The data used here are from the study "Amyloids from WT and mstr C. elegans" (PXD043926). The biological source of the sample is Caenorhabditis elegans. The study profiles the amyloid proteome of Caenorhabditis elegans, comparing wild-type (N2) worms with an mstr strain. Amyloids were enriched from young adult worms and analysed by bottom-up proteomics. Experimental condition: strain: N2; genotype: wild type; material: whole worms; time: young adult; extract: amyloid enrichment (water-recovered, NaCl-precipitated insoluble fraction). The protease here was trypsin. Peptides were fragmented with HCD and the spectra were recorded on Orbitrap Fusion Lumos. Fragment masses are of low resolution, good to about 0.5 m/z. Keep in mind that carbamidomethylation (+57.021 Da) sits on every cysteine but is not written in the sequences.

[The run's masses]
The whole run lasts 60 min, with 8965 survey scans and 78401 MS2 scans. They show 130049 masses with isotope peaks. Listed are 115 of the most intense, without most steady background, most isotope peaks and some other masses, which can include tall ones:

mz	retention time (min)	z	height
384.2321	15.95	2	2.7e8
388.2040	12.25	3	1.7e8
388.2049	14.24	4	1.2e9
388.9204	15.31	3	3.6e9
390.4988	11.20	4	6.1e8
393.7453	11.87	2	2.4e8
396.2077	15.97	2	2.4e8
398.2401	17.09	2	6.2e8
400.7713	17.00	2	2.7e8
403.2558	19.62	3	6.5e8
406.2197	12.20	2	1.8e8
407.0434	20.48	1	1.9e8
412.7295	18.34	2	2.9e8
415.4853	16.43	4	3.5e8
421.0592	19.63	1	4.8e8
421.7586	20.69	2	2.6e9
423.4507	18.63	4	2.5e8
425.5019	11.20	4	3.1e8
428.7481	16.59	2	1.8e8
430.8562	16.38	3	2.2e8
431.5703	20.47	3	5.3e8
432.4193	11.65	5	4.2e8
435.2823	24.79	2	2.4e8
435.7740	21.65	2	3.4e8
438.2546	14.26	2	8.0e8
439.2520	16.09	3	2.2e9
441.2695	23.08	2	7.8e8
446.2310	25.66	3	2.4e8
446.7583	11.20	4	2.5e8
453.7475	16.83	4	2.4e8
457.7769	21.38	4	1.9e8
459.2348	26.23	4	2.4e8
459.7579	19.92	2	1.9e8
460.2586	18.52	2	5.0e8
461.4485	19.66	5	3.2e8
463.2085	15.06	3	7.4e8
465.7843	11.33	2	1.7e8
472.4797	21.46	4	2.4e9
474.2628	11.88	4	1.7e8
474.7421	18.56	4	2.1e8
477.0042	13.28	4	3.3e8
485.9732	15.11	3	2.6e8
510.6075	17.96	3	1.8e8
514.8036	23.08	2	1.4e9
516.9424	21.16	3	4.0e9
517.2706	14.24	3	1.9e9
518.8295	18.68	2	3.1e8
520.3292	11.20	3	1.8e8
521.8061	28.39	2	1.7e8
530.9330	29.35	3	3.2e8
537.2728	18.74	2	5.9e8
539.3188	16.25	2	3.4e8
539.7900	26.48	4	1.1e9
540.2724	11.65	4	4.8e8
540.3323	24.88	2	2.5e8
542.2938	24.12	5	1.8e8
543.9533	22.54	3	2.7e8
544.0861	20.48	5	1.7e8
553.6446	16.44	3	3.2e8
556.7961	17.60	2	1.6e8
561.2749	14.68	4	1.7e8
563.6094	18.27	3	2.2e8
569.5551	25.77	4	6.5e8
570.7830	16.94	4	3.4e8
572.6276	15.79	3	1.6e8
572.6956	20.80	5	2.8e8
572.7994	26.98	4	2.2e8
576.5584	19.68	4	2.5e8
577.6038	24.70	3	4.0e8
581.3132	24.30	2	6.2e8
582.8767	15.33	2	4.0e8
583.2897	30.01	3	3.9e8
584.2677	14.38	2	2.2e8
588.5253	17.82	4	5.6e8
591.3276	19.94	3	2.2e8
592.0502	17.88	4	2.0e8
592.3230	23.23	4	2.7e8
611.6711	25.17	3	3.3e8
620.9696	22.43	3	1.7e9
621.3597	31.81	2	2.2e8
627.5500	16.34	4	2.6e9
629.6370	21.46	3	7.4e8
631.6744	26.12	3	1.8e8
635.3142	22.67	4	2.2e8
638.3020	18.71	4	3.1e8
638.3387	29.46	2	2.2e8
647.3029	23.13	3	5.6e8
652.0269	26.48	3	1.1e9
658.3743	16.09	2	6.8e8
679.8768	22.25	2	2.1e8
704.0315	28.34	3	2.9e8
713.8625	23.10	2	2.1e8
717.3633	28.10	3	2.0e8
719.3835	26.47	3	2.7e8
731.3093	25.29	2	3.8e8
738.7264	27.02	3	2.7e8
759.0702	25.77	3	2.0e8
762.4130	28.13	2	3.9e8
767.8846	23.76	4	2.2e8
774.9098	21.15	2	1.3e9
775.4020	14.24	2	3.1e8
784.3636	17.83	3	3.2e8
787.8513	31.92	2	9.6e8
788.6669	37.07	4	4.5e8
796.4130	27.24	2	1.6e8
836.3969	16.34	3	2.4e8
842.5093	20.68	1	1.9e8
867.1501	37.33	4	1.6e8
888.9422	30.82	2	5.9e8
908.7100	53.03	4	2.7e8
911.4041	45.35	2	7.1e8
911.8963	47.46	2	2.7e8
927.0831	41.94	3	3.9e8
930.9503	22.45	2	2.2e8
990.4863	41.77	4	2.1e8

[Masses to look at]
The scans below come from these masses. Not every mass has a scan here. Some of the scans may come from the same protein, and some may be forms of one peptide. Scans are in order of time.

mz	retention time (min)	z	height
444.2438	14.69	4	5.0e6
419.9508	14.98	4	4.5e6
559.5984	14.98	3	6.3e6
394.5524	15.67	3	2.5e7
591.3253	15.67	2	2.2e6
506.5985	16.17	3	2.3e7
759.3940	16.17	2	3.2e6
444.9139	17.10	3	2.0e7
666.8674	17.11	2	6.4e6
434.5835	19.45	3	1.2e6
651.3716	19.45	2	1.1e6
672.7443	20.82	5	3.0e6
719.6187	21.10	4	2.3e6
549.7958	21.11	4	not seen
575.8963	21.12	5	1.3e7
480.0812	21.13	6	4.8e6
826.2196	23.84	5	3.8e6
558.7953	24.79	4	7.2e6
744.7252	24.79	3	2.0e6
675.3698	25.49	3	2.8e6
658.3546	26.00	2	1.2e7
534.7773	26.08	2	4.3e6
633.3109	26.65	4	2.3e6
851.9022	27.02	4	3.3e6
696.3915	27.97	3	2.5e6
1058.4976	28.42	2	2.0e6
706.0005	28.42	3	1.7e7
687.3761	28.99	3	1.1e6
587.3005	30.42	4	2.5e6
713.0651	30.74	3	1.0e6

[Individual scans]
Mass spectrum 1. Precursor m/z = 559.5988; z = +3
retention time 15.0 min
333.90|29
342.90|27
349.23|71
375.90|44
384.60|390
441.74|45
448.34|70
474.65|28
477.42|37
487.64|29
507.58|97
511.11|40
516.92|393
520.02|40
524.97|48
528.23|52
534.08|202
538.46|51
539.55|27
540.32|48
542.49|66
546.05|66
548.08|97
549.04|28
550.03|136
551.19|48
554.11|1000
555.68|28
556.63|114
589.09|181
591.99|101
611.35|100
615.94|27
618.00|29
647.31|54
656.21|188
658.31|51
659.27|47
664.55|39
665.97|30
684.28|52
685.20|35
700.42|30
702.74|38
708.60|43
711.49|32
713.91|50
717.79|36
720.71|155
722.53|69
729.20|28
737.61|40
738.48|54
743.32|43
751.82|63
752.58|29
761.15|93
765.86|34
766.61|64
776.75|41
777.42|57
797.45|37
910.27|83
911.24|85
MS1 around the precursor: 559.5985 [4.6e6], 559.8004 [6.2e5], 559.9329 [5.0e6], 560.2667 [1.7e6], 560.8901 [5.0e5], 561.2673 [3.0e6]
Sequence: ESQRYMDRYVSSR - confident
From: Uncharacterized protein (C46G7.2, O02141)
Fragment matches: 349.23 (y3) | 448.34 (y4) | 611.35 (y5) | 384.60 (y6²⁺) | 507.58 (y8²⁺) | 589.09 (y9²⁺) | 516.92 (y12³⁺) | 910.27 (b7) | 534.08 (b8²⁺) | 656.21 (b10-H2O²⁺ or b10-NH3²⁺)

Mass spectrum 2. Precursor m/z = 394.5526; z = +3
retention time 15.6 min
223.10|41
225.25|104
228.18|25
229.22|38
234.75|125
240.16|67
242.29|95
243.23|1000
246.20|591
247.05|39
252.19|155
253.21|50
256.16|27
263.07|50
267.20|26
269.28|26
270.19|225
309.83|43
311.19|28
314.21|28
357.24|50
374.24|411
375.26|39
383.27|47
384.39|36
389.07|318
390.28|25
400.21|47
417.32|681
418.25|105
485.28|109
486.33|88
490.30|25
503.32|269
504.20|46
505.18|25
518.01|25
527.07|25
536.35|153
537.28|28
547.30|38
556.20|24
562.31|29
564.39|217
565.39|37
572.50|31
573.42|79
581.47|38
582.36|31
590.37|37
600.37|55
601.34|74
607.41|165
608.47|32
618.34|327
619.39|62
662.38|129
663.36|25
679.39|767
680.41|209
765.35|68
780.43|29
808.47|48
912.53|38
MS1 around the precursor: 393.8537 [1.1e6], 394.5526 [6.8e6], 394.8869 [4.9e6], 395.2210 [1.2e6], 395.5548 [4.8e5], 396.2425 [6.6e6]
Sequence: RIFFDEKAR - confident
From: Uncharacterized protein (C46G7.2, O02141)
Fragment matches: 246.20 (y2) | 374.24 (y3) | 503.32 (y4) | 618.34 (y5) | 309.83 (y5²⁺) | 765.35 (y6) | 383.27 (y6²⁺) | 912.53 (y7) | 270.19 (b2) | 417.32 (b3) | 564.39 (b4) | 679.39 (b5) | 808.47 (b6) | 228.18 (y2-H2O) | 357.24 (y3-NH3) | 485.28 (y4-H2O) | 243.23 (y4-H2O²⁺) | 662.38 (b5-NH3) | 242.29 (a2) | 536.35 (a4) | 252.19 (y4²⁺ or b2-H2O) | 375.26 (y3 M+1) | 418.25 (b3 M+1) | 504.20 (y4 M+1) | 565.39 (b4 M+1) | 619.39 (y5 M+1) | 663.36 (b5-NH3 M+1) | 680.41 (b5 M+1)

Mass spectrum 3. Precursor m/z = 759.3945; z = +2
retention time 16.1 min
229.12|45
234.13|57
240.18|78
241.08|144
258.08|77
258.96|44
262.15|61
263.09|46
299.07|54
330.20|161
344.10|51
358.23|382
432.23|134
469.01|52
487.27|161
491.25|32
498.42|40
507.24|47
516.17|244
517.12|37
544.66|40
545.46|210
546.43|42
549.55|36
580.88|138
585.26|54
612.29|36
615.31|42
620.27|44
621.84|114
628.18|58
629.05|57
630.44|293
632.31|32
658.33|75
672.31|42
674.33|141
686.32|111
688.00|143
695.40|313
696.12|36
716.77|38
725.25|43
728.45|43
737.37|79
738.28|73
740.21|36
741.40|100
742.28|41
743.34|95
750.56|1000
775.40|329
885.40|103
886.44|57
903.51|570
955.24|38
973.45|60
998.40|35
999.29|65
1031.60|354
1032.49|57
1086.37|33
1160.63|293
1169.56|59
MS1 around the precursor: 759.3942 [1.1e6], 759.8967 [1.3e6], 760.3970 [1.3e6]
Sequence: [Acetyl]-TDVEKQTEIREK - confident
From: Large ribosomal subunit protein uL5A (rpl-11.1, Q94300)
Fragment matches: 432.23 (y3) | 545.46 (y4) | 674.33 (y5) | 775.40 (y6) | 903.51 (y7) | 1031.60 (y8) | 516.17 (y8²⁺) | 1160.63 (y9) | 580.88 (y9²⁺) | 630.44 (y10²⁺) | 688.00 (y11²⁺) | 358.23 (b3) | 487.27 (b4) | 615.31 (b5) | 743.34 (b6) | 973.45 (b8) | 686.32 (b11²⁺) | 258.08 (y2-H2O) | 885.40 (y7-H2O) | 241.08 (b2-H2O) | 330.20 (a3) | 750.56 (parent-H2O²⁺) | 546.43 (y4 M+1) | 1032.49 (y8 M+1)

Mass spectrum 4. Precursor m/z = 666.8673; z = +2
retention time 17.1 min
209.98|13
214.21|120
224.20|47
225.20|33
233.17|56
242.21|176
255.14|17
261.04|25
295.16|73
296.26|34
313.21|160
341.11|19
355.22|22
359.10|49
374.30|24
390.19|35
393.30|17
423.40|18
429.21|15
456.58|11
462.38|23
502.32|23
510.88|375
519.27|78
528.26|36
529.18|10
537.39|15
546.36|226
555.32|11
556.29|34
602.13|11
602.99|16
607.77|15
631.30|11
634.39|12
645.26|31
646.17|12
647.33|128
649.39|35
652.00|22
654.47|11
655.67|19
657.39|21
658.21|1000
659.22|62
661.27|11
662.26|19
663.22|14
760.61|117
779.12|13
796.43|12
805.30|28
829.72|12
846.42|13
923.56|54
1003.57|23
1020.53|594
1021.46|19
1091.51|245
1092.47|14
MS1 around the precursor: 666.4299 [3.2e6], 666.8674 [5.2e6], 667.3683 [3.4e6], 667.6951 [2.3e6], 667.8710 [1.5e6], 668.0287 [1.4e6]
Sequence: QLAPYLKESQR - confident
From: Uncharacterized protein (C46G7.2, O02141)
Fragment matches: 390.19 (y3) | 519.27 (y4) | 647.33 (y5) | 760.61 (y6) | 923.56 (y7) | 462.38 (y7²⁺) | 1020.53 (y8) | 510.88 (y8²⁺) | 1091.51 (y9) | 546.36 (y9²⁺) | 242.21 (b2) | 313.21 (b3) | 1003.57 (y8-NH3) | 224.20 (b2-H2O) | 295.16 (b3-H2O) | 556.29 (b5-NH3) | 214.21 (a2) | 658.21 (parent-H2O²⁺) | 1021.46 (y8 M+1) | 1092.47 (y9 M+1)

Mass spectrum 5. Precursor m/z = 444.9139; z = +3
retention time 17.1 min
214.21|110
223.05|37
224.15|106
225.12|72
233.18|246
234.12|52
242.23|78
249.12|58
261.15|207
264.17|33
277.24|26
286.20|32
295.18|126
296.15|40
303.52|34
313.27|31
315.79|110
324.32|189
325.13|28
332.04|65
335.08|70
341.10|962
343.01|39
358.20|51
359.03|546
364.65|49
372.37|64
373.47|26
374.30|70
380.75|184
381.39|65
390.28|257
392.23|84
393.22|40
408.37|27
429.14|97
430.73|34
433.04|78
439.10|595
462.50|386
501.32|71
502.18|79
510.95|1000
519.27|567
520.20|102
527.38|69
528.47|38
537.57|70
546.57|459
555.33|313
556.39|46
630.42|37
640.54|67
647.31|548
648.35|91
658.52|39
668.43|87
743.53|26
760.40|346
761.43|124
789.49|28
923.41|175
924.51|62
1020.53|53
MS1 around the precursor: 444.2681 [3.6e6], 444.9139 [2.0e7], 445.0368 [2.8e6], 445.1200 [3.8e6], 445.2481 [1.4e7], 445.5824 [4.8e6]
The same neutral mass as scan 4, in a different charge state and at about the same time. The peaks in common include scan 4's y4, y5, y6, y7, y7²⁺, y8, y8²⁺ and y9²⁺.
Sequence: QLAPYLKESQR - confident
From: Uncharacterized protein (C46G7.2, O02141)
Fragment matches: 390.28 (y3) | 519.27 (y4) | 647.31 (y5) | 324.32 (y5²⁺) | 760.40 (y6) | 380.75 (y6²⁺) | 923.41 (y7) | 462.50 (y7²⁺) | 1020.53 (y8) | 510.95 (y8²⁺) | 341.10 (y8³⁺) | 546.57 (y9²⁺) | 242.23 (b2) | 313.27 (b3) | 224.15 (b2-H2O) | 295.18 (b3-H2O) | 392.23 (b4-H2O) | 668.43 (b6-H2O) | 214.21 (a2) | 439.10 (parent-H2O³⁺) | 520.20 (y4 M+1) | 648.35 (y5 M+1) | 761.43 (y6 M+1) | 924.51 (y7 M+1)

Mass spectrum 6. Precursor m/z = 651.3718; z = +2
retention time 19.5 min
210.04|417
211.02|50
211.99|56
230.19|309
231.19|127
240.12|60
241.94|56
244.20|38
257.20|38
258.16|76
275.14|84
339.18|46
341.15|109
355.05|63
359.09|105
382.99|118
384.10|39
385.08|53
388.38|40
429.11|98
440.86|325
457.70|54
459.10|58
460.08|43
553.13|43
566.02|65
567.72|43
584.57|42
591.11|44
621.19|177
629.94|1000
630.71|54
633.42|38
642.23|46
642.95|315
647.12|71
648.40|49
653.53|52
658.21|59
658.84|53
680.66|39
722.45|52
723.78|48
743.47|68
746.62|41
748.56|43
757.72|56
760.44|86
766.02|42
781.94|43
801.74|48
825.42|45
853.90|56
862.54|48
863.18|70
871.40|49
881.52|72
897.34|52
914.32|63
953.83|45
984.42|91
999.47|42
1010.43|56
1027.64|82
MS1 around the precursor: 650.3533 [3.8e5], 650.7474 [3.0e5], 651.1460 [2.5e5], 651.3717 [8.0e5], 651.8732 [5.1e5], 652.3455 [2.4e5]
Sequence: NVMRELK[Carbamyl]IQK - fairly confident
From: Large ribosomal subunit protein uL5A (rpl-11.1, Q94300) (or a close relative)
Fragment matches: 275.14 (y2) | 388.38 (y3) | 743.47 (b6) | 914.32 (b7) | 1027.64 (b8) | 257.20 (y2-H2O) | 258.16 (y2-NH3) | 897.34 (b7-NH3) | 1010.43 (b8-NH3)

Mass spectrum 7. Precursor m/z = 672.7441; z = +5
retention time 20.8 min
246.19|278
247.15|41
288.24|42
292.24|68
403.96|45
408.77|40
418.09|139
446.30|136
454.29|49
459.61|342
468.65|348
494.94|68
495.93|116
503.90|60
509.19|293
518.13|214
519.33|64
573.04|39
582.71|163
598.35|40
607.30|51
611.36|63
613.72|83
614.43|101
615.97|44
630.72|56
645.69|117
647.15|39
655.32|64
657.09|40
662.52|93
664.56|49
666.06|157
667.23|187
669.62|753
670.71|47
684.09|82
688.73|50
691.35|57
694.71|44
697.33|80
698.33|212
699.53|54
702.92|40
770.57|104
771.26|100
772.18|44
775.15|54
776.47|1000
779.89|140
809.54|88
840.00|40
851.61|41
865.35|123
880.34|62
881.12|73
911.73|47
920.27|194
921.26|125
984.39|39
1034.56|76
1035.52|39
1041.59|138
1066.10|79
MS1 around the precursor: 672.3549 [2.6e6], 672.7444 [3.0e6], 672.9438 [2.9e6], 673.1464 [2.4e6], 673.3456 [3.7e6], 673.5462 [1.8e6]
Sequence: EAQRIVHTVPVYKPTVHDWYNKSYSDAR - confident
From: Uncharacterized protein (C46G7.2, O02141)
Fragment matches: 246.19 (y2) | 611.36 (y5) | 698.33 (y6) | 771.26 (y12²⁺) | 920.27 (y15²⁺) | 613.72 (y15³⁺) | 776.47 (y19³⁺) | 598.35 (b5) | 418.09 (b7²⁺) | 468.65 (b8²⁺) | 1034.56 (b9) | 518.13 (b9²⁺) | 615.97 (b11²⁺) | 697.33 (b6 or b12²⁺) | 1035.52 (b9 M+1)

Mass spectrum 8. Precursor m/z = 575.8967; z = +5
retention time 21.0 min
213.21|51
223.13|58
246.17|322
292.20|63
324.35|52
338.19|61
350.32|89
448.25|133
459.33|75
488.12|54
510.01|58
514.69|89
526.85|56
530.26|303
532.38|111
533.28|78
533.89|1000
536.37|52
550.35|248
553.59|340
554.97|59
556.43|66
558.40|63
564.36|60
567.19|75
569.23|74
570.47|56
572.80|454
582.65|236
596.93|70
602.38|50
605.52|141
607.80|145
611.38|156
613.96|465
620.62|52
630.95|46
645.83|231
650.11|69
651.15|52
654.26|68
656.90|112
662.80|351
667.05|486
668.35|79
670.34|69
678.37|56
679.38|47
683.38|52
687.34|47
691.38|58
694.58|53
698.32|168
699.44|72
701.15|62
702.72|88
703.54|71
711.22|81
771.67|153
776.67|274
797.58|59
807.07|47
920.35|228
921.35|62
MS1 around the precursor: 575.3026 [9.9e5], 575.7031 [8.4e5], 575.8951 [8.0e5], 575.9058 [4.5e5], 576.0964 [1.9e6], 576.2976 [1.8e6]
Compared with scan 7, this peptide measures about 484.24 Da lighter. The peaks in common include that scan's y2, y5, y6, y12²⁺, y15²⁺ and y15³⁺. Shifted by that mass: that scan's b9 to 550.35 (b5 here).
Sequence: IVHTVPVYKPTVHDWYNKSYSDAR - confident
From: Uncharacterized protein (C46G7.2, O02141)
Fragment matches: 246.17 (y2) | 448.25 (y4) | 611.38 (y5) | 698.32 (y6) | 771.67 (y12²⁺) | 514.69 (y12³⁺) | 920.35 (y15²⁺) | 613.96 (y15³⁺) | 213.21 (b2) | 350.32 (b3) | 550.35 (b5) | 532.38 (b5-H2O) | 699.44 (y6 M+1)

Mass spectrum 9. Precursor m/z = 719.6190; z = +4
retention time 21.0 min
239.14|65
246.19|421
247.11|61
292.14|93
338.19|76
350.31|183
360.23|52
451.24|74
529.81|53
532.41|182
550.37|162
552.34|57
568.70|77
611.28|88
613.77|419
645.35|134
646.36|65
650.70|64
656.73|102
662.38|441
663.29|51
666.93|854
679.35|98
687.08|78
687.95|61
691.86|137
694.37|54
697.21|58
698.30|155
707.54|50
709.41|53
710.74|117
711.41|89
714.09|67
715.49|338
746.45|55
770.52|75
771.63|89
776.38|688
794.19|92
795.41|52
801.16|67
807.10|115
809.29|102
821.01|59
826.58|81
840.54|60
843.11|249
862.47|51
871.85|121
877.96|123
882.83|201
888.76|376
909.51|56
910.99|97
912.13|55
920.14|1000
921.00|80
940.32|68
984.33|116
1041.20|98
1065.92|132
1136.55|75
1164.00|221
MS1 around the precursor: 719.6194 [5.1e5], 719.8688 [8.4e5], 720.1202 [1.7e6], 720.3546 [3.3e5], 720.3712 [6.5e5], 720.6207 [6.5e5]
Same neutral mass as scan 8, at another charge and at about the same time. The peaks in common include that scan's b3, b5, y2, y5, y6, y12²⁺, y15²⁺ and y15³⁺.
Sequence: IVHTVPVYKPTVHDWYNKSYSDAR - confident
From: Uncharacterized protein (C46G7.2, O02141)
Fragment matches: 246.19 (y2) | 611.28 (y5) | 698.30 (y6) | 826.58 (y7) | 940.32 (y8) | 552.34 (y9²⁺) | 645.35 (y10²⁺) | 771.63 (y12²⁺) | 821.01 (y13²⁺) | 920.14 (y15²⁺) | 613.77 (y15³⁺) | 984.33 (y16²⁺) | 656.73 (y16³⁺) | 1065.92 (y17²⁺) | 710.74 (y17³⁺) | 1164.00 (y19²⁺) | 776.38 (y19³⁺) | 843.11 (y21³⁺) | 888.76 (y22³⁺) | 350.31 (b3) | 451.24 (b4) | 550.37 (b5) | 746.45 (b7) | 909.51 (b8) | 794.19 (b14²⁺) | 862.47 (y14-H2O²⁺) | 910.99 (y15-H2O²⁺) | 532.41 (b5-H2O) | 809.29 (y20³⁺ or y7-NH3) | 715.49 (parent-H2O⁴⁺)

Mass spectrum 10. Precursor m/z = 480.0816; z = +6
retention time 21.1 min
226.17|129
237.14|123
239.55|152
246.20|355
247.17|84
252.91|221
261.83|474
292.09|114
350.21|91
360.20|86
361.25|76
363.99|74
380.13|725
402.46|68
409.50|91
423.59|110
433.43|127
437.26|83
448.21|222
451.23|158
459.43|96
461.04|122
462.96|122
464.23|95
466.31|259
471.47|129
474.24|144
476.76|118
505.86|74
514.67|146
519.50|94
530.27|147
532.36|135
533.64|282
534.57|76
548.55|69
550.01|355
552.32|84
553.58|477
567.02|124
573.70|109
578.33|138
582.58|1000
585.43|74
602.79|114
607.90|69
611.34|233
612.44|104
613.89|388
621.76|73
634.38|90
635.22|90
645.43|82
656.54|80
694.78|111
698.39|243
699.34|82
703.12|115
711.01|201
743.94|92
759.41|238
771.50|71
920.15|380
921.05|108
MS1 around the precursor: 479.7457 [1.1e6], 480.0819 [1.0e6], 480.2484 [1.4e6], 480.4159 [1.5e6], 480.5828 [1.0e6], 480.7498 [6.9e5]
The same neutral mass as scan 9, in a different charge state and at about the same time. Recurring here: scan 9's b4, y2, y5, y6, y10²⁺, y12²⁺, y15²⁺ and y15³⁺.
Sequence: IVHTVPVYKPTVHDWYNKSYSDAR - confident
From: Uncharacterized protein (C46G7.2, O02141)
Fragment matches: 246.20 (y2) | 448.21 (y4) | 611.34 (y5) | 698.39 (y6) | 645.43 (y10²⁺) | 771.50 (y12²⁺) | 920.15 (y15²⁺) | 613.89 (y15³⁺) | 350.21 (b3) | 451.23 (b4) | 226.17 (b4²⁺) | 519.50 (b9²⁺) | 532.36 (b5-H2O) | 612.44 (y5 M+1) | 699.34 (y6 M+1)

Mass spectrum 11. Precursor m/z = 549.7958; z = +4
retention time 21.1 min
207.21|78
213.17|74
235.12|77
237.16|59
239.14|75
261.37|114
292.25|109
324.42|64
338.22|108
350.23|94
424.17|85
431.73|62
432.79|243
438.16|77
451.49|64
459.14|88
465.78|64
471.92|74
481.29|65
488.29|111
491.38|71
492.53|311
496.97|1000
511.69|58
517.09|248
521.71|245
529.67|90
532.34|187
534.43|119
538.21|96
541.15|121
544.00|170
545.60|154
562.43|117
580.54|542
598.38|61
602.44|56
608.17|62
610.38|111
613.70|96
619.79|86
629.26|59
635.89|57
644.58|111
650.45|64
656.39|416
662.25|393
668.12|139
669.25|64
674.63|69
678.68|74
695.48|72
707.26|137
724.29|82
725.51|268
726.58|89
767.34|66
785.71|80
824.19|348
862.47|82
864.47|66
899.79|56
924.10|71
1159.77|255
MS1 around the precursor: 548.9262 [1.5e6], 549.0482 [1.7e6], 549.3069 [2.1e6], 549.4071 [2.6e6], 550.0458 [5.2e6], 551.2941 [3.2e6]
Against scan 10, the neutral mass is about 679.29 Da lighter. Shared peaks include that scan's b3 and b4. Moved by the same mass, divided by the ion's charge: that scan's y15²⁺ to 580.54 (y9²⁺ here).
Sequence: IVHTVPVYKPTVHDWYNK - confident
From: Uncharacterized protein (C46G7.2, O02141)
Fragment matches: 261.37 (y2) | 610.38 (y4) | 725.51 (y5) | 862.47 (y6) | 1159.77 (y9) | 580.54 (y9²⁺) | 644.58 (y10²⁺) | 824.19 (y13²⁺) | 924.10 (y15²⁺) | 662.25 (y16³⁺) | 350.23 (b3) | 451.49 (b4) | 324.42 (b6²⁺) | 668.12 (b12²⁺) | 656.39 (y16-H2O³⁺) | 424.17 (y3 or y10-H2O³⁺) | 545.60 (parent-H2O⁴⁺) | 726.58 (y5 M+1)

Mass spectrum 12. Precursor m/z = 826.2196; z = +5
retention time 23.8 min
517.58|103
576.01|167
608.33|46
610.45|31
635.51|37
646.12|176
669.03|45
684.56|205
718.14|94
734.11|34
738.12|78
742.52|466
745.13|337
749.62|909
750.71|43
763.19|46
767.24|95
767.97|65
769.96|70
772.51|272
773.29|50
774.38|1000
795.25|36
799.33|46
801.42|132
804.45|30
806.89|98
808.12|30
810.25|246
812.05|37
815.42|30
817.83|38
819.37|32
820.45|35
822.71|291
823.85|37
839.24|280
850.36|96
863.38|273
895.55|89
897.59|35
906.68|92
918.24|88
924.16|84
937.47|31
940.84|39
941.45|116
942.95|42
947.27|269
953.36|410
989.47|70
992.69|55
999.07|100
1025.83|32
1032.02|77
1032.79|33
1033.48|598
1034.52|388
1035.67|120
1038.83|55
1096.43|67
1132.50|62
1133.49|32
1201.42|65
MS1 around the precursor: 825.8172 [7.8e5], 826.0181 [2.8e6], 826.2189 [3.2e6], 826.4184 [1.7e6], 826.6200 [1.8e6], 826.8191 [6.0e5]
Sequence: WRDTHREINKPYKPLDTYISPASSHVPYYSFQTK at M+2 - leaning
From: Uncharacterized protein (C46G7.2, O02141), if the peptide is right
Fragment matches: 610.45 (y5) | 1033.48 (y8) | 517.58 (y8²⁺) | 1132.50 (y9) | 906.68 (y16²⁺) | 801.42 (y21³⁺) | 863.38 (b13²⁺) | 924.16 (b23³⁺) | 1034.52 (y8 M+1) | 1133.49 (y9 M+1)

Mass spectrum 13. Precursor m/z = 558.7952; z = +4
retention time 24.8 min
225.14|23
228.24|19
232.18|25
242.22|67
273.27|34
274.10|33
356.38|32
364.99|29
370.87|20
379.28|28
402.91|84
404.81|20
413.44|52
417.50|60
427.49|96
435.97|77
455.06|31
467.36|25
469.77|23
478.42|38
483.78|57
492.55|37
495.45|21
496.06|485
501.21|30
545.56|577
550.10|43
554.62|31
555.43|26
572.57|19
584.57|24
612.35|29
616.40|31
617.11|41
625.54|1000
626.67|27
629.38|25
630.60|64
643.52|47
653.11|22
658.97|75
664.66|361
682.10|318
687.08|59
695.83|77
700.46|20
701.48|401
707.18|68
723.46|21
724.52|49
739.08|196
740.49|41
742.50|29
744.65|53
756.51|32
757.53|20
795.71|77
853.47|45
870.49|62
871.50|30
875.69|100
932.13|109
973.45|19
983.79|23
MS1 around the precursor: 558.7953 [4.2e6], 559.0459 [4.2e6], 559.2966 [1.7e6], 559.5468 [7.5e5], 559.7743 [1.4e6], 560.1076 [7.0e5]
Sequence: IQKLCLNICVGESGDRLTR - confident
From: Large ribosomal subunit protein uL5A (rpl-11.1, Q94300) (or a close relative)
Fragment matches: 402.91 (y7²⁺) | 496.06 (y9²⁺) | 625.54 (y11²⁺) | 682.10 (y12²⁺) | 739.08 (y13²⁺) | 795.71 (y14²⁺) | 875.69 (y15²⁺) | 932.13 (y16²⁺) | 664.66 (y17³⁺) | 242.22 (b2) | 756.51 (b6) | 870.49 (b7) | 983.79 (b8) | 545.56 (y4 or y10²⁺) | 757.53 (b6 M+1) | 871.50 (b7 M+1)

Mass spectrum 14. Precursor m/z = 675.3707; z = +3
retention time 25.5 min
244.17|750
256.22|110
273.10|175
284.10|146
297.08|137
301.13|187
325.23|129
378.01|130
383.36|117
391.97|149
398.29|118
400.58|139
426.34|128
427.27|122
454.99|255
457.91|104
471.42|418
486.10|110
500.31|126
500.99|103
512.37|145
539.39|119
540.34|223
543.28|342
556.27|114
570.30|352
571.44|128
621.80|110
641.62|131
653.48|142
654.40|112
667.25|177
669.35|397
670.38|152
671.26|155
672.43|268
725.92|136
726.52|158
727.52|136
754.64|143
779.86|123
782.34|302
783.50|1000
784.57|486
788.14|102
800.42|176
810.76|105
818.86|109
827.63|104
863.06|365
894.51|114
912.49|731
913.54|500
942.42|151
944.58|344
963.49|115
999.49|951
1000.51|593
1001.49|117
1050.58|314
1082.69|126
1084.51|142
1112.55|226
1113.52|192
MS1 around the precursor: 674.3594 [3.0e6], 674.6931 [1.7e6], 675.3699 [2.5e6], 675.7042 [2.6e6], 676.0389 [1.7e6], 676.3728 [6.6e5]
Sequence: IIRGVNECGIEGGVVGGIPK - confident
From: Peptidase C1A papain C-terminal domain-containing protein (cpr-9, Q20950)
Fragment matches: 244.17 (y2) | 471.42 (y5) | 570.30 (y6) | 726.52 (y8) | 783.50 (y9) | 912.49 (y10) | 1082.69 (y12) | 539.39 (b5) | 653.48 (b6) | 782.34 (b7) | 942.42 (b8) | 999.49 (b9) | 500.31 (b9²⁺) | 1112.55 (b10) | 894.51 (y10-H2O) | 621.80 (y13²⁺ or b11²⁺) | 571.44 (y6 M+1) | 784.57 (y9 M+1) | 913.54 (y10 M+1) | 1000.51 (b9 M+1) | 1113.52 (b10 M+1)

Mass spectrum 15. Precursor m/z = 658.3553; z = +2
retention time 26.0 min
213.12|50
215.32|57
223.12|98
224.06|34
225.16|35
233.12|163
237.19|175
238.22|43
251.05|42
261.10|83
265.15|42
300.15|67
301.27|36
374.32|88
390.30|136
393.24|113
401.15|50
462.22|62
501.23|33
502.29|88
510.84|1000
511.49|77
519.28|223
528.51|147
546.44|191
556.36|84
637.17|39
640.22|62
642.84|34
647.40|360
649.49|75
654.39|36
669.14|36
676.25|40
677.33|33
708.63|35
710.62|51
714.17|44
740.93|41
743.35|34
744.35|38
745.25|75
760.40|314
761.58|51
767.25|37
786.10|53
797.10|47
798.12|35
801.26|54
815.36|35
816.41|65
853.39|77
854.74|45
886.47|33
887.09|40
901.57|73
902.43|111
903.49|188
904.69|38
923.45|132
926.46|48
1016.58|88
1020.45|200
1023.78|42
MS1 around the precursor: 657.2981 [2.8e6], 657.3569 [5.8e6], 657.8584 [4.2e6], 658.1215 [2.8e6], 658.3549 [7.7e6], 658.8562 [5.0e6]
Compared with scan 5, this peptide measures about 17.02 Da lighter. Shared peaks include that scan's y3, y4, y5, y6, y7, y8, y8²⁺ and y9²⁺. Moved by the same mass: scan 5's b2 to 225.16.
Sequence: [Gln->pyro-Glu]-QLAPYLKESQR - confident
From: Uncharacterized protein (C46G7.2, O02141)
Fragment matches: 390.30 (y3) | 519.28 (y4) | 647.40 (y5) | 760.40 (y6) | 923.45 (y7) | 1020.45 (y8) | 510.84 (y8²⁺) | 546.44 (y9²⁺) | 225.16 (b2) | 393.24 (b4) | 556.36 (b5) | 926.46 (b8) | 501.23 (y4-H2O) | 743.35 (y6-NH3) | 761.58 (y6 M+1)

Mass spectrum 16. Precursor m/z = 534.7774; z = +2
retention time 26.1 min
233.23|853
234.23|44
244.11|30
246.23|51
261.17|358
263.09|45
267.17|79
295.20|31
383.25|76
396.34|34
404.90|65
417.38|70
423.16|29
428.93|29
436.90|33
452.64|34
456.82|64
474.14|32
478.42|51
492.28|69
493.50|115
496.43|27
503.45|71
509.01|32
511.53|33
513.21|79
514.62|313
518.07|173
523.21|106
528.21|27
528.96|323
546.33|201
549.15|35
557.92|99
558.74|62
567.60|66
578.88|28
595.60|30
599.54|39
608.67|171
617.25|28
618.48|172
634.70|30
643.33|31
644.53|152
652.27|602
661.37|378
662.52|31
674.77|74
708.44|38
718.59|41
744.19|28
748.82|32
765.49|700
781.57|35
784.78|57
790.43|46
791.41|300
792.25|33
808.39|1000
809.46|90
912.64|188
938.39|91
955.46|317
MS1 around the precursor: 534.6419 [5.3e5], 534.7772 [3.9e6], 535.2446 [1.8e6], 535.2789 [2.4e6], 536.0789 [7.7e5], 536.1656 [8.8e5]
Sequence: IFFDEK[Carbamyl]AR - fairly confident
From: Uncharacterized protein (C46G7.2, O02141)
Fragment matches: 246.23 (y2) | 417.38 (y3) | 546.33 (y4) | 661.37 (y5) | 808.39 (y6) | 955.46 (y7) | 261.17 (b2) | 523.21 (b4) | 652.27 (b5) | 528.21 (y4-H2O) | 643.33 (y5-H2O) | 790.43 (y6-H2O) | 791.41 (y6-NH3) | 938.39 (y7-NH3) | 233.23 (a2) | 662.52 (y5 M+1) | 792.25 (y6-NH3 M+1) | 809.46 (y6 M+1)

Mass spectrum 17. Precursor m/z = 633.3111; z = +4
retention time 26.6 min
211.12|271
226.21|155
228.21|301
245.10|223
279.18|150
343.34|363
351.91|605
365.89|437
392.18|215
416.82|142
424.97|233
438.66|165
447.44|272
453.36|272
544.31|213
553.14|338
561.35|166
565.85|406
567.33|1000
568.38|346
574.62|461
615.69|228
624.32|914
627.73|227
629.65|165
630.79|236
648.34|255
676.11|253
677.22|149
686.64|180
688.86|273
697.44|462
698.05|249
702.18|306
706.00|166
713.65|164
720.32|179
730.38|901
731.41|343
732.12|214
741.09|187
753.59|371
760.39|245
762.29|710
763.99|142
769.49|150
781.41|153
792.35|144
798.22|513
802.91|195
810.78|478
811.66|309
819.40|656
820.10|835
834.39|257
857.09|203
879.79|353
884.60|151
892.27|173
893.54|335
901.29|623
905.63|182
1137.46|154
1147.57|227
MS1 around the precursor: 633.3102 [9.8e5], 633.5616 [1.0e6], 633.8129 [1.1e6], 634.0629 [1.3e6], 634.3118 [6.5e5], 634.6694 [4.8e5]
Sequence: ARPQNYYDEFVQNAWSKSK[Carbamyl]R - tentative; or ARPQNYYDEFVQNAWSK[Carbamyl]SKR - tentative
The doubt is over which residue is modified.
From: Uncharacterized protein (C46G7.2, O02141)
Fragment matches (top candidate): 561.35 (y4) | 648.34 (y5) | 834.39 (y6) | 905.63 (y7) | 1147.57 (y9) | 574.62 (y9²⁺) | 624.32 (y10²⁺) | 697.44 (y11²⁺) | 762.29 (y12²⁺) | 819.40 (y13²⁺) | 901.29 (y14²⁺) | 228.21 (b2) | 453.36 (b4) | 567.33 (b5) | 730.38 (b6) | 365.89 (b6²⁺) | 893.54 (b7) | 447.44 (b7²⁺) | 1137.46 (b9) | 544.31 (y4-NH3) | 211.12 (b2-NH3) | 568.38 (b5 M+1) | 731.41 (b6 M+1)

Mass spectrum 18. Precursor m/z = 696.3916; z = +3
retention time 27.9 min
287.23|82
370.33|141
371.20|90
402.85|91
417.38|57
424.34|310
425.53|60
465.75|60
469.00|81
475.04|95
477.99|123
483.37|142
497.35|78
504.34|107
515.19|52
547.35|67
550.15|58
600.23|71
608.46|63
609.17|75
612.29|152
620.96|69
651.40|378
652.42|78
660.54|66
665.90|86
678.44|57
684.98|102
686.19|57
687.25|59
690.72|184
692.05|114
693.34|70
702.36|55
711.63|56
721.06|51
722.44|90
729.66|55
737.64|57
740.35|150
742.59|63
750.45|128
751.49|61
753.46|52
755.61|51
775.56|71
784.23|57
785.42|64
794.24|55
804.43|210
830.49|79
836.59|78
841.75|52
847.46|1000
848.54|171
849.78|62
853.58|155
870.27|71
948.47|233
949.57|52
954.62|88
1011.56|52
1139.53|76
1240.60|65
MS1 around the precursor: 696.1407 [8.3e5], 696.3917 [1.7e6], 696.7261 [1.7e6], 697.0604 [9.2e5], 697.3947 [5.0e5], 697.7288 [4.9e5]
Sequence: AAKVLEQLTGQTPVFSK[Carbamyl]AR - fairly confident
From: Large ribosomal subunit protein uL5A (rpl-11.1, Q94300) (or a close relative)
Fragment matches: 417.38 (y3) | 504.34 (y4) | 651.40 (y5) | 750.45 (y6) | 847.46 (y7) | 424.34 (y7²⁺) | 948.47 (y8) | 475.04 (y8²⁺) | 370.33 (b4) | 483.37 (b5) | 740.35 (b7) | 853.58 (b8) | 954.62 (b9) | 477.99 (b9²⁺) | 1011.56 (b10) | 1139.53 (b11) | 1240.60 (b12) | 620.96 (b12²⁺) | 830.49 (y7-NH3) | 722.44 (b7-H2O) | 469.00 (b9-H2O²⁺) | 497.35 (b10-H2O²⁺) | 690.72 (parent-H2O³⁺) | 652.42 (y5 M+1) | 751.49 (y6 M+1) | 848.54 (y7 M+1) | 949.57 (y8 M+1)

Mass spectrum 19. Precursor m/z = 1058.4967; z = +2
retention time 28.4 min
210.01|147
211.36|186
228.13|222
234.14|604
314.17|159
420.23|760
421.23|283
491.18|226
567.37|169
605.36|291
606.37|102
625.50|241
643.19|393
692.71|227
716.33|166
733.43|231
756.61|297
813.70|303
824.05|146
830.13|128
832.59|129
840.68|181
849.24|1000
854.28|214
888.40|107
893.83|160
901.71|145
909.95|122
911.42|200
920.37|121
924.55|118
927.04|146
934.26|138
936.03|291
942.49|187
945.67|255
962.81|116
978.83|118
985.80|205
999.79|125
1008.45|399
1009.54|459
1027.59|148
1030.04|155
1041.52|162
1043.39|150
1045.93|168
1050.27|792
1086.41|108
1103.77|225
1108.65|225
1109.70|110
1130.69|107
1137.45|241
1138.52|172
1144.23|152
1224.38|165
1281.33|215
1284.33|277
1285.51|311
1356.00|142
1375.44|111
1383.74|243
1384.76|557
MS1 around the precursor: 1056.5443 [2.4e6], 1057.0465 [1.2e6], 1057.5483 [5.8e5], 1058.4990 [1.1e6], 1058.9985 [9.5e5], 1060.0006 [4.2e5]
Sequence: ARPQNYYDEFVQNAWSK - confident
From: Uncharacterized protein (C46G7.2, O02141)
Fragment matches: 234.14 (y2) | 420.23 (y3) | 491.18 (y4) | 605.36 (y5) | 733.43 (y6) | 1108.65 (y9) | 228.13 (b2) | 567.37 (b5) | 1008.45 (b8) | 1137.45 (b9) | 643.19 (b10²⁺) | 1383.74 (b11) | 813.70 (b13²⁺) | 849.24 (b14²⁺) | 716.33 (y6-NH3) | 210.01 (b2-H2O) | 832.59 (y7 or y13²⁺) | 421.23 (y3 M+1) | 606.37 (y5 M+1) | 1109.70 (y9 M+1) | 1138.52 (b9 M+1)

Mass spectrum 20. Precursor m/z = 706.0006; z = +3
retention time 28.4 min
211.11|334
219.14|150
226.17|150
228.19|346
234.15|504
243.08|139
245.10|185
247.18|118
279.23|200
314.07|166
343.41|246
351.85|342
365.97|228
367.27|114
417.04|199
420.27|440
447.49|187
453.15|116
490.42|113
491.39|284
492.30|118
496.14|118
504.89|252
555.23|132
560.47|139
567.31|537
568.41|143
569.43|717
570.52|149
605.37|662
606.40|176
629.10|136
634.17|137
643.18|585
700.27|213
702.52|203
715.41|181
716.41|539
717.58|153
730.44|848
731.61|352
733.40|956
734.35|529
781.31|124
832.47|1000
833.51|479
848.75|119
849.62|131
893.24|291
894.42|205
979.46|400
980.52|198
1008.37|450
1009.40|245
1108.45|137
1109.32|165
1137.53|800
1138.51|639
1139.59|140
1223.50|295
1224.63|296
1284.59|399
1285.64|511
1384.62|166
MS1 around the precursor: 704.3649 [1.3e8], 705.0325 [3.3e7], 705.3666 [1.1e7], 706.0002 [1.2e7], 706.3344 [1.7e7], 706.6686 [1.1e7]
The same neutral mass as scan 19, in a different charge state and at about the same time. Shared peaks include that scan's b9, b10²⁺, y2, y3, y4, y5, y6 and y9.
Sequence: ARPQNYYDEFVQNAWSK - confident
From: Uncharacterized protein (C46G7.2, O02141)
Fragment matches: 234.15 (y2) | 420.27 (y3) | 491.39 (y4) | 605.37 (y5) | 733.40 (y6) | 367.27 (y6²⁺) | 832.47 (y7) | 417.04 (y7²⁺) | 979.46 (y8) | 490.42 (y8²⁺) | 1108.45 (y9) | 555.23 (y9²⁺) | 1223.50 (y10) | 228.19 (b2) | 453.15 (b4) | 567.31 (b5) | 730.44 (b6) | 365.97 (b6²⁺) | 447.49 (b7²⁺) | 1008.37 (b8) | 504.89 (b8²⁺) | 1137.53 (b9) | 569.43 (b9²⁺) | 1284.59 (b10) | 643.18 (b10²⁺) | 715.41 (y6-H2O) | 560.47 (b9-H2O²⁺) | 211.11 (b2-NH3 or y3²⁺) | 700.27 (parent-H2O³⁺) | 492.30 (y4 M+1) | 568.41 (b5 M+1) | 606.40 (y5 M+1) | 731.61 (b6 M+1) | 734.35 (y6 M+1) | 833.51 (y7 M+1) | 980.52 (y8 M+1) | 1009.40 (b8 M+1) | 1138.51 (b9 M+1)

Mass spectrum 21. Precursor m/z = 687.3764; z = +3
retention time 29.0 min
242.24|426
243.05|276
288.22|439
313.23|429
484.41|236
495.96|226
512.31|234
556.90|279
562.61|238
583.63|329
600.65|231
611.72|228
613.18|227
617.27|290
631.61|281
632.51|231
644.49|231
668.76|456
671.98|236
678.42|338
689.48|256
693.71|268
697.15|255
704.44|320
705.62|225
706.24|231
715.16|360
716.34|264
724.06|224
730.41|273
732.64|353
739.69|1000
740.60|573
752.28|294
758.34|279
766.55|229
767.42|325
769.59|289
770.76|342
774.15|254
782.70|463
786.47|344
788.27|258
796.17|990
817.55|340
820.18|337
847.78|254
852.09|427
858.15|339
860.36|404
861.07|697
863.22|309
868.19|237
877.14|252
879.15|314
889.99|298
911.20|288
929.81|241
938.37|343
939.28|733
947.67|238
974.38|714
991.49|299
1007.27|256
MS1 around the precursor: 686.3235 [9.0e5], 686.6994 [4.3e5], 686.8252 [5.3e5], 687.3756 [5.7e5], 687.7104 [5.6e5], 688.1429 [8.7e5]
Sequence: LAGVELSQSGQQFLAKDLR - fairly confident
From: Mitochondrial import inner membrane translocase subunit Tim21 (CELE_F32A11.1, O62198)
Fragment matches: 288.22 (y2) | 495.96 (y8²⁺) | 739.69 (y13²⁺) | 796.17 (y14²⁺) | 860.36 (y15²⁺) | 938.37 (y17²⁺) | 974.38 (y18²⁺) | 242.24 (b3)

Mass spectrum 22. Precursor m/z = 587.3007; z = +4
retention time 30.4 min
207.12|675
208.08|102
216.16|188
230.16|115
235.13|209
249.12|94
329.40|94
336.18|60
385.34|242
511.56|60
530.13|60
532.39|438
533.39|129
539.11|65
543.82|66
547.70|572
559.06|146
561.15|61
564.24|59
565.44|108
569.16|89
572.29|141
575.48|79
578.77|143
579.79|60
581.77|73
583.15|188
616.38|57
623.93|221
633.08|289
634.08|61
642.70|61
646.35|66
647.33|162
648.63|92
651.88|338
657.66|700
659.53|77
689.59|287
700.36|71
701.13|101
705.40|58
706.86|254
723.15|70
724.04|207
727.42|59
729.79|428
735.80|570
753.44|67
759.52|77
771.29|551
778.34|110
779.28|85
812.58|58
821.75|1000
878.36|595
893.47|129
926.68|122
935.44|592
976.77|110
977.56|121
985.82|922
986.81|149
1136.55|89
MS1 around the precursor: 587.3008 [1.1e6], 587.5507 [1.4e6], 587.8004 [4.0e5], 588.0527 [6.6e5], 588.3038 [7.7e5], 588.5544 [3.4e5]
Sequence: AASFTNLTYIKDKDMDFPIR - confident
From: Uncharacterized protein (C46G7.2, O02141)
Fragment matches: 385.34 (y3) | 532.39 (y4) | 647.33 (y5) | 778.34 (y6) | 893.47 (y7) | 511.56 (y8²⁺) | 1136.55 (y9) | 569.16 (y9²⁺) | 633.08 (y10²⁺) | 689.59 (y11²⁺) | 771.29 (y12²⁺) | 821.75 (y13²⁺) | 878.36 (y14²⁺) | 935.44 (y15²⁺) | 985.82 (y16²⁺) | 657.66 (y16³⁺) | 735.80 (y18³⁺) | 230.16 (b3) | 705.40 (b7) | 727.42 (b13²⁺) | 812.58 (y13-H2O²⁺) | 976.77 (y16-H2O²⁺) | 623.93 (y15³⁺ or y10-H2O²⁺) | 583.15 (parent-H2O⁴⁺) | 533.39 (y4 M+1)

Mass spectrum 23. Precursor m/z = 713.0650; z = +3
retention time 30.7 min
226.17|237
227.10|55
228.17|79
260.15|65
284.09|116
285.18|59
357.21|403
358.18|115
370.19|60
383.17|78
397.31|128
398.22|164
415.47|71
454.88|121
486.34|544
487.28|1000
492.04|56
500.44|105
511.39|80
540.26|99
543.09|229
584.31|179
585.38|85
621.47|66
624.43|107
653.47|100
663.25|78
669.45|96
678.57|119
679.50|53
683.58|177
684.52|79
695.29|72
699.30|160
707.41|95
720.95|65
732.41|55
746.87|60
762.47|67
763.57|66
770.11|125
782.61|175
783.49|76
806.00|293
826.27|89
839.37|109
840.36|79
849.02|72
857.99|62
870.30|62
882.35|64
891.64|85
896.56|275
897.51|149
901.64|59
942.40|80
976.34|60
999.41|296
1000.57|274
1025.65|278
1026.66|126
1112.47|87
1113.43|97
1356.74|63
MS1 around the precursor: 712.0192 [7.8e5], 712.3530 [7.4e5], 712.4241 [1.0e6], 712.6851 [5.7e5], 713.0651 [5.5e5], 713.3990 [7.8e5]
Compared with scan 14, this peptide measures about 113.08 Da heavier. Recurring here: that scan's b6, b8, b9, b9²⁺ and b10. Shifted by that mass: scan 14's y2 to 357.21 (y3 here), y5 to 584.31 (y6 here), y6 to 683.58 (y7 here), y8 to 839.37 (y9 here), y9 to 896.56 (y10 here).
Sequence: IIRGVNECGIEGGVVGGIPKL - confident
From: Peptidase C1A papain C-terminal domain-containing protein (cpr-9, Q20950)
Fragment matches: 260.15 (y2) | 357.21 (y3) | 584.31 (y6) | 683.58 (y7) | 782.61 (y8) | 839.37 (y9) | 896.56 (y10) | 1025.65 (y11) | 383.17 (b3) | 653.47 (b6) | 942.40 (b8) | 999.41 (b9) | 500.44 (b9²⁺) | 1112.47 (b10) | 621.47 (b11²⁺) | 806.00 (b16²⁺) | 511.39 (a5) | 678.57 (y14²⁺ or b13²⁺) | 707.41 (parent-H2O³⁺) | 358.18 (y3 M+1) | 585.38 (y6 M+1) | 684.52 (y7 M+1) | 783.49 (y8 M+1) | 897.51 (y10 M+1) | 1026.66 (y11 M+1)

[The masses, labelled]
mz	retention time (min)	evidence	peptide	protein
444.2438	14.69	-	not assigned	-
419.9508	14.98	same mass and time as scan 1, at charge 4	ESQRYMDRYVSSR	C46G7.2
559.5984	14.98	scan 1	ESQRYMDRYVSSR	C46G7.2
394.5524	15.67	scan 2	RIFFDEKAR	C46G7.2
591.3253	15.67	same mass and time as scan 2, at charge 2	RIFFDEKAR	C46G7.2
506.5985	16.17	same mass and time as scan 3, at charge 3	[Acetyl]-TDVEKQTEIREK	rpl-11.1
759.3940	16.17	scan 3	[Acetyl]-TDVEKQTEIREK	rpl-11.1
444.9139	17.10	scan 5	QLAPYLKESQR	C46G7.2
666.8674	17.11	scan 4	QLAPYLKESQR	C46G7.2
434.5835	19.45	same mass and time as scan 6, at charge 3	NVMRELK[Carbamyl]IQK	rpl-11.1 (or a close relative)
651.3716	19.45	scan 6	NVMRELK[Carbamyl]IQK	rpl-11.1 (or a close relative)
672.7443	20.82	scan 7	EAQRIVHTVPVYKPTVHDWYNKSYSDAR	C46G7.2
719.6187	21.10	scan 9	IVHTVPVYKPTVHDWYNKSYSDAR	C46G7.2
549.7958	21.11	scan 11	IVHTVPVYKPTVHDWYNK	C46G7.2
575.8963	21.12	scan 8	IVHTVPVYKPTVHDWYNKSYSDAR	C46G7.2
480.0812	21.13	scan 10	IVHTVPVYKPTVHDWYNKSYSDAR	C46G7.2
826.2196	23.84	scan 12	WRDTHREINKPYKPLDTYISPASSHVPYYSFQTK at M+2 (uncertain)	C46G7.2, if the peptide is right
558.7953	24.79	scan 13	IQKLCLNICVGESGDRLTR	rpl-11.1 (or a close relative)
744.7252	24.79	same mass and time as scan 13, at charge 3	IQKLCLNICVGESGDRLTR	rpl-11.1 (or a close relative)
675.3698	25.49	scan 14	IIRGVNECGIEGGVVGGIPK	cpr-9
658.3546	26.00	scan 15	[Gln->pyro-Glu]-QLAPYLKESQR	C46G7.2
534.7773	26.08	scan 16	IFFDEK[Carbamyl]AR	C46G7.2
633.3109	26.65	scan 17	ARPQNYYDEFVQNAWSKSK[Carbamyl]R (site uncertain)	C46G7.2
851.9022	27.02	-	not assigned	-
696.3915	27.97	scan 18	AAKVLEQLTGQTPVFSK[Carbamyl]AR	rpl-11.1 (or a close relative)
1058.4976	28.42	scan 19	ARPQNYYDEFVQNAWSK	C46G7.2
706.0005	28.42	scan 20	ARPQNYYDEFVQNAWSK	C46G7.2
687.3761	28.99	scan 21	LAGVELSQSGQQFLAKDLR	Mitochondrial import inner membrane translocase subunit Tim21 (O62198)
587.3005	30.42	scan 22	AASFTNLTYIKDKDMDFPIR	C46G7.2
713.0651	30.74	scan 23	IIRGVNECGIEGGVVGGIPKL	cpr-9

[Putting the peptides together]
- Scans 1, 2, 4, 5, 7, 8, 9, 10, 11, 15, 16, 17, 19, 20 and 22: 10 peptides of Uncharacterized protein (C46G7.2, O02141). These scans cover residues 33-52, 56-75, 95-122 and 157-185 of its 250 residues. Scan 12 may belong here too.
- Scans 3, 6, 13 and 18: 4 peptides of Large ribosomal subunit protein uL5A (rpl-11.1, Q94300). These scans cover residues 2-13 and 17-61 of its 196 residues. 3 of the peptides could also come from a close relative.
- Scans 14 and 23: 2 peptides of Peptidase C1A papain C-terminal domain-containing protein (cpr-9, Q20950). These scans cover residues 331-351 of its 351 residues.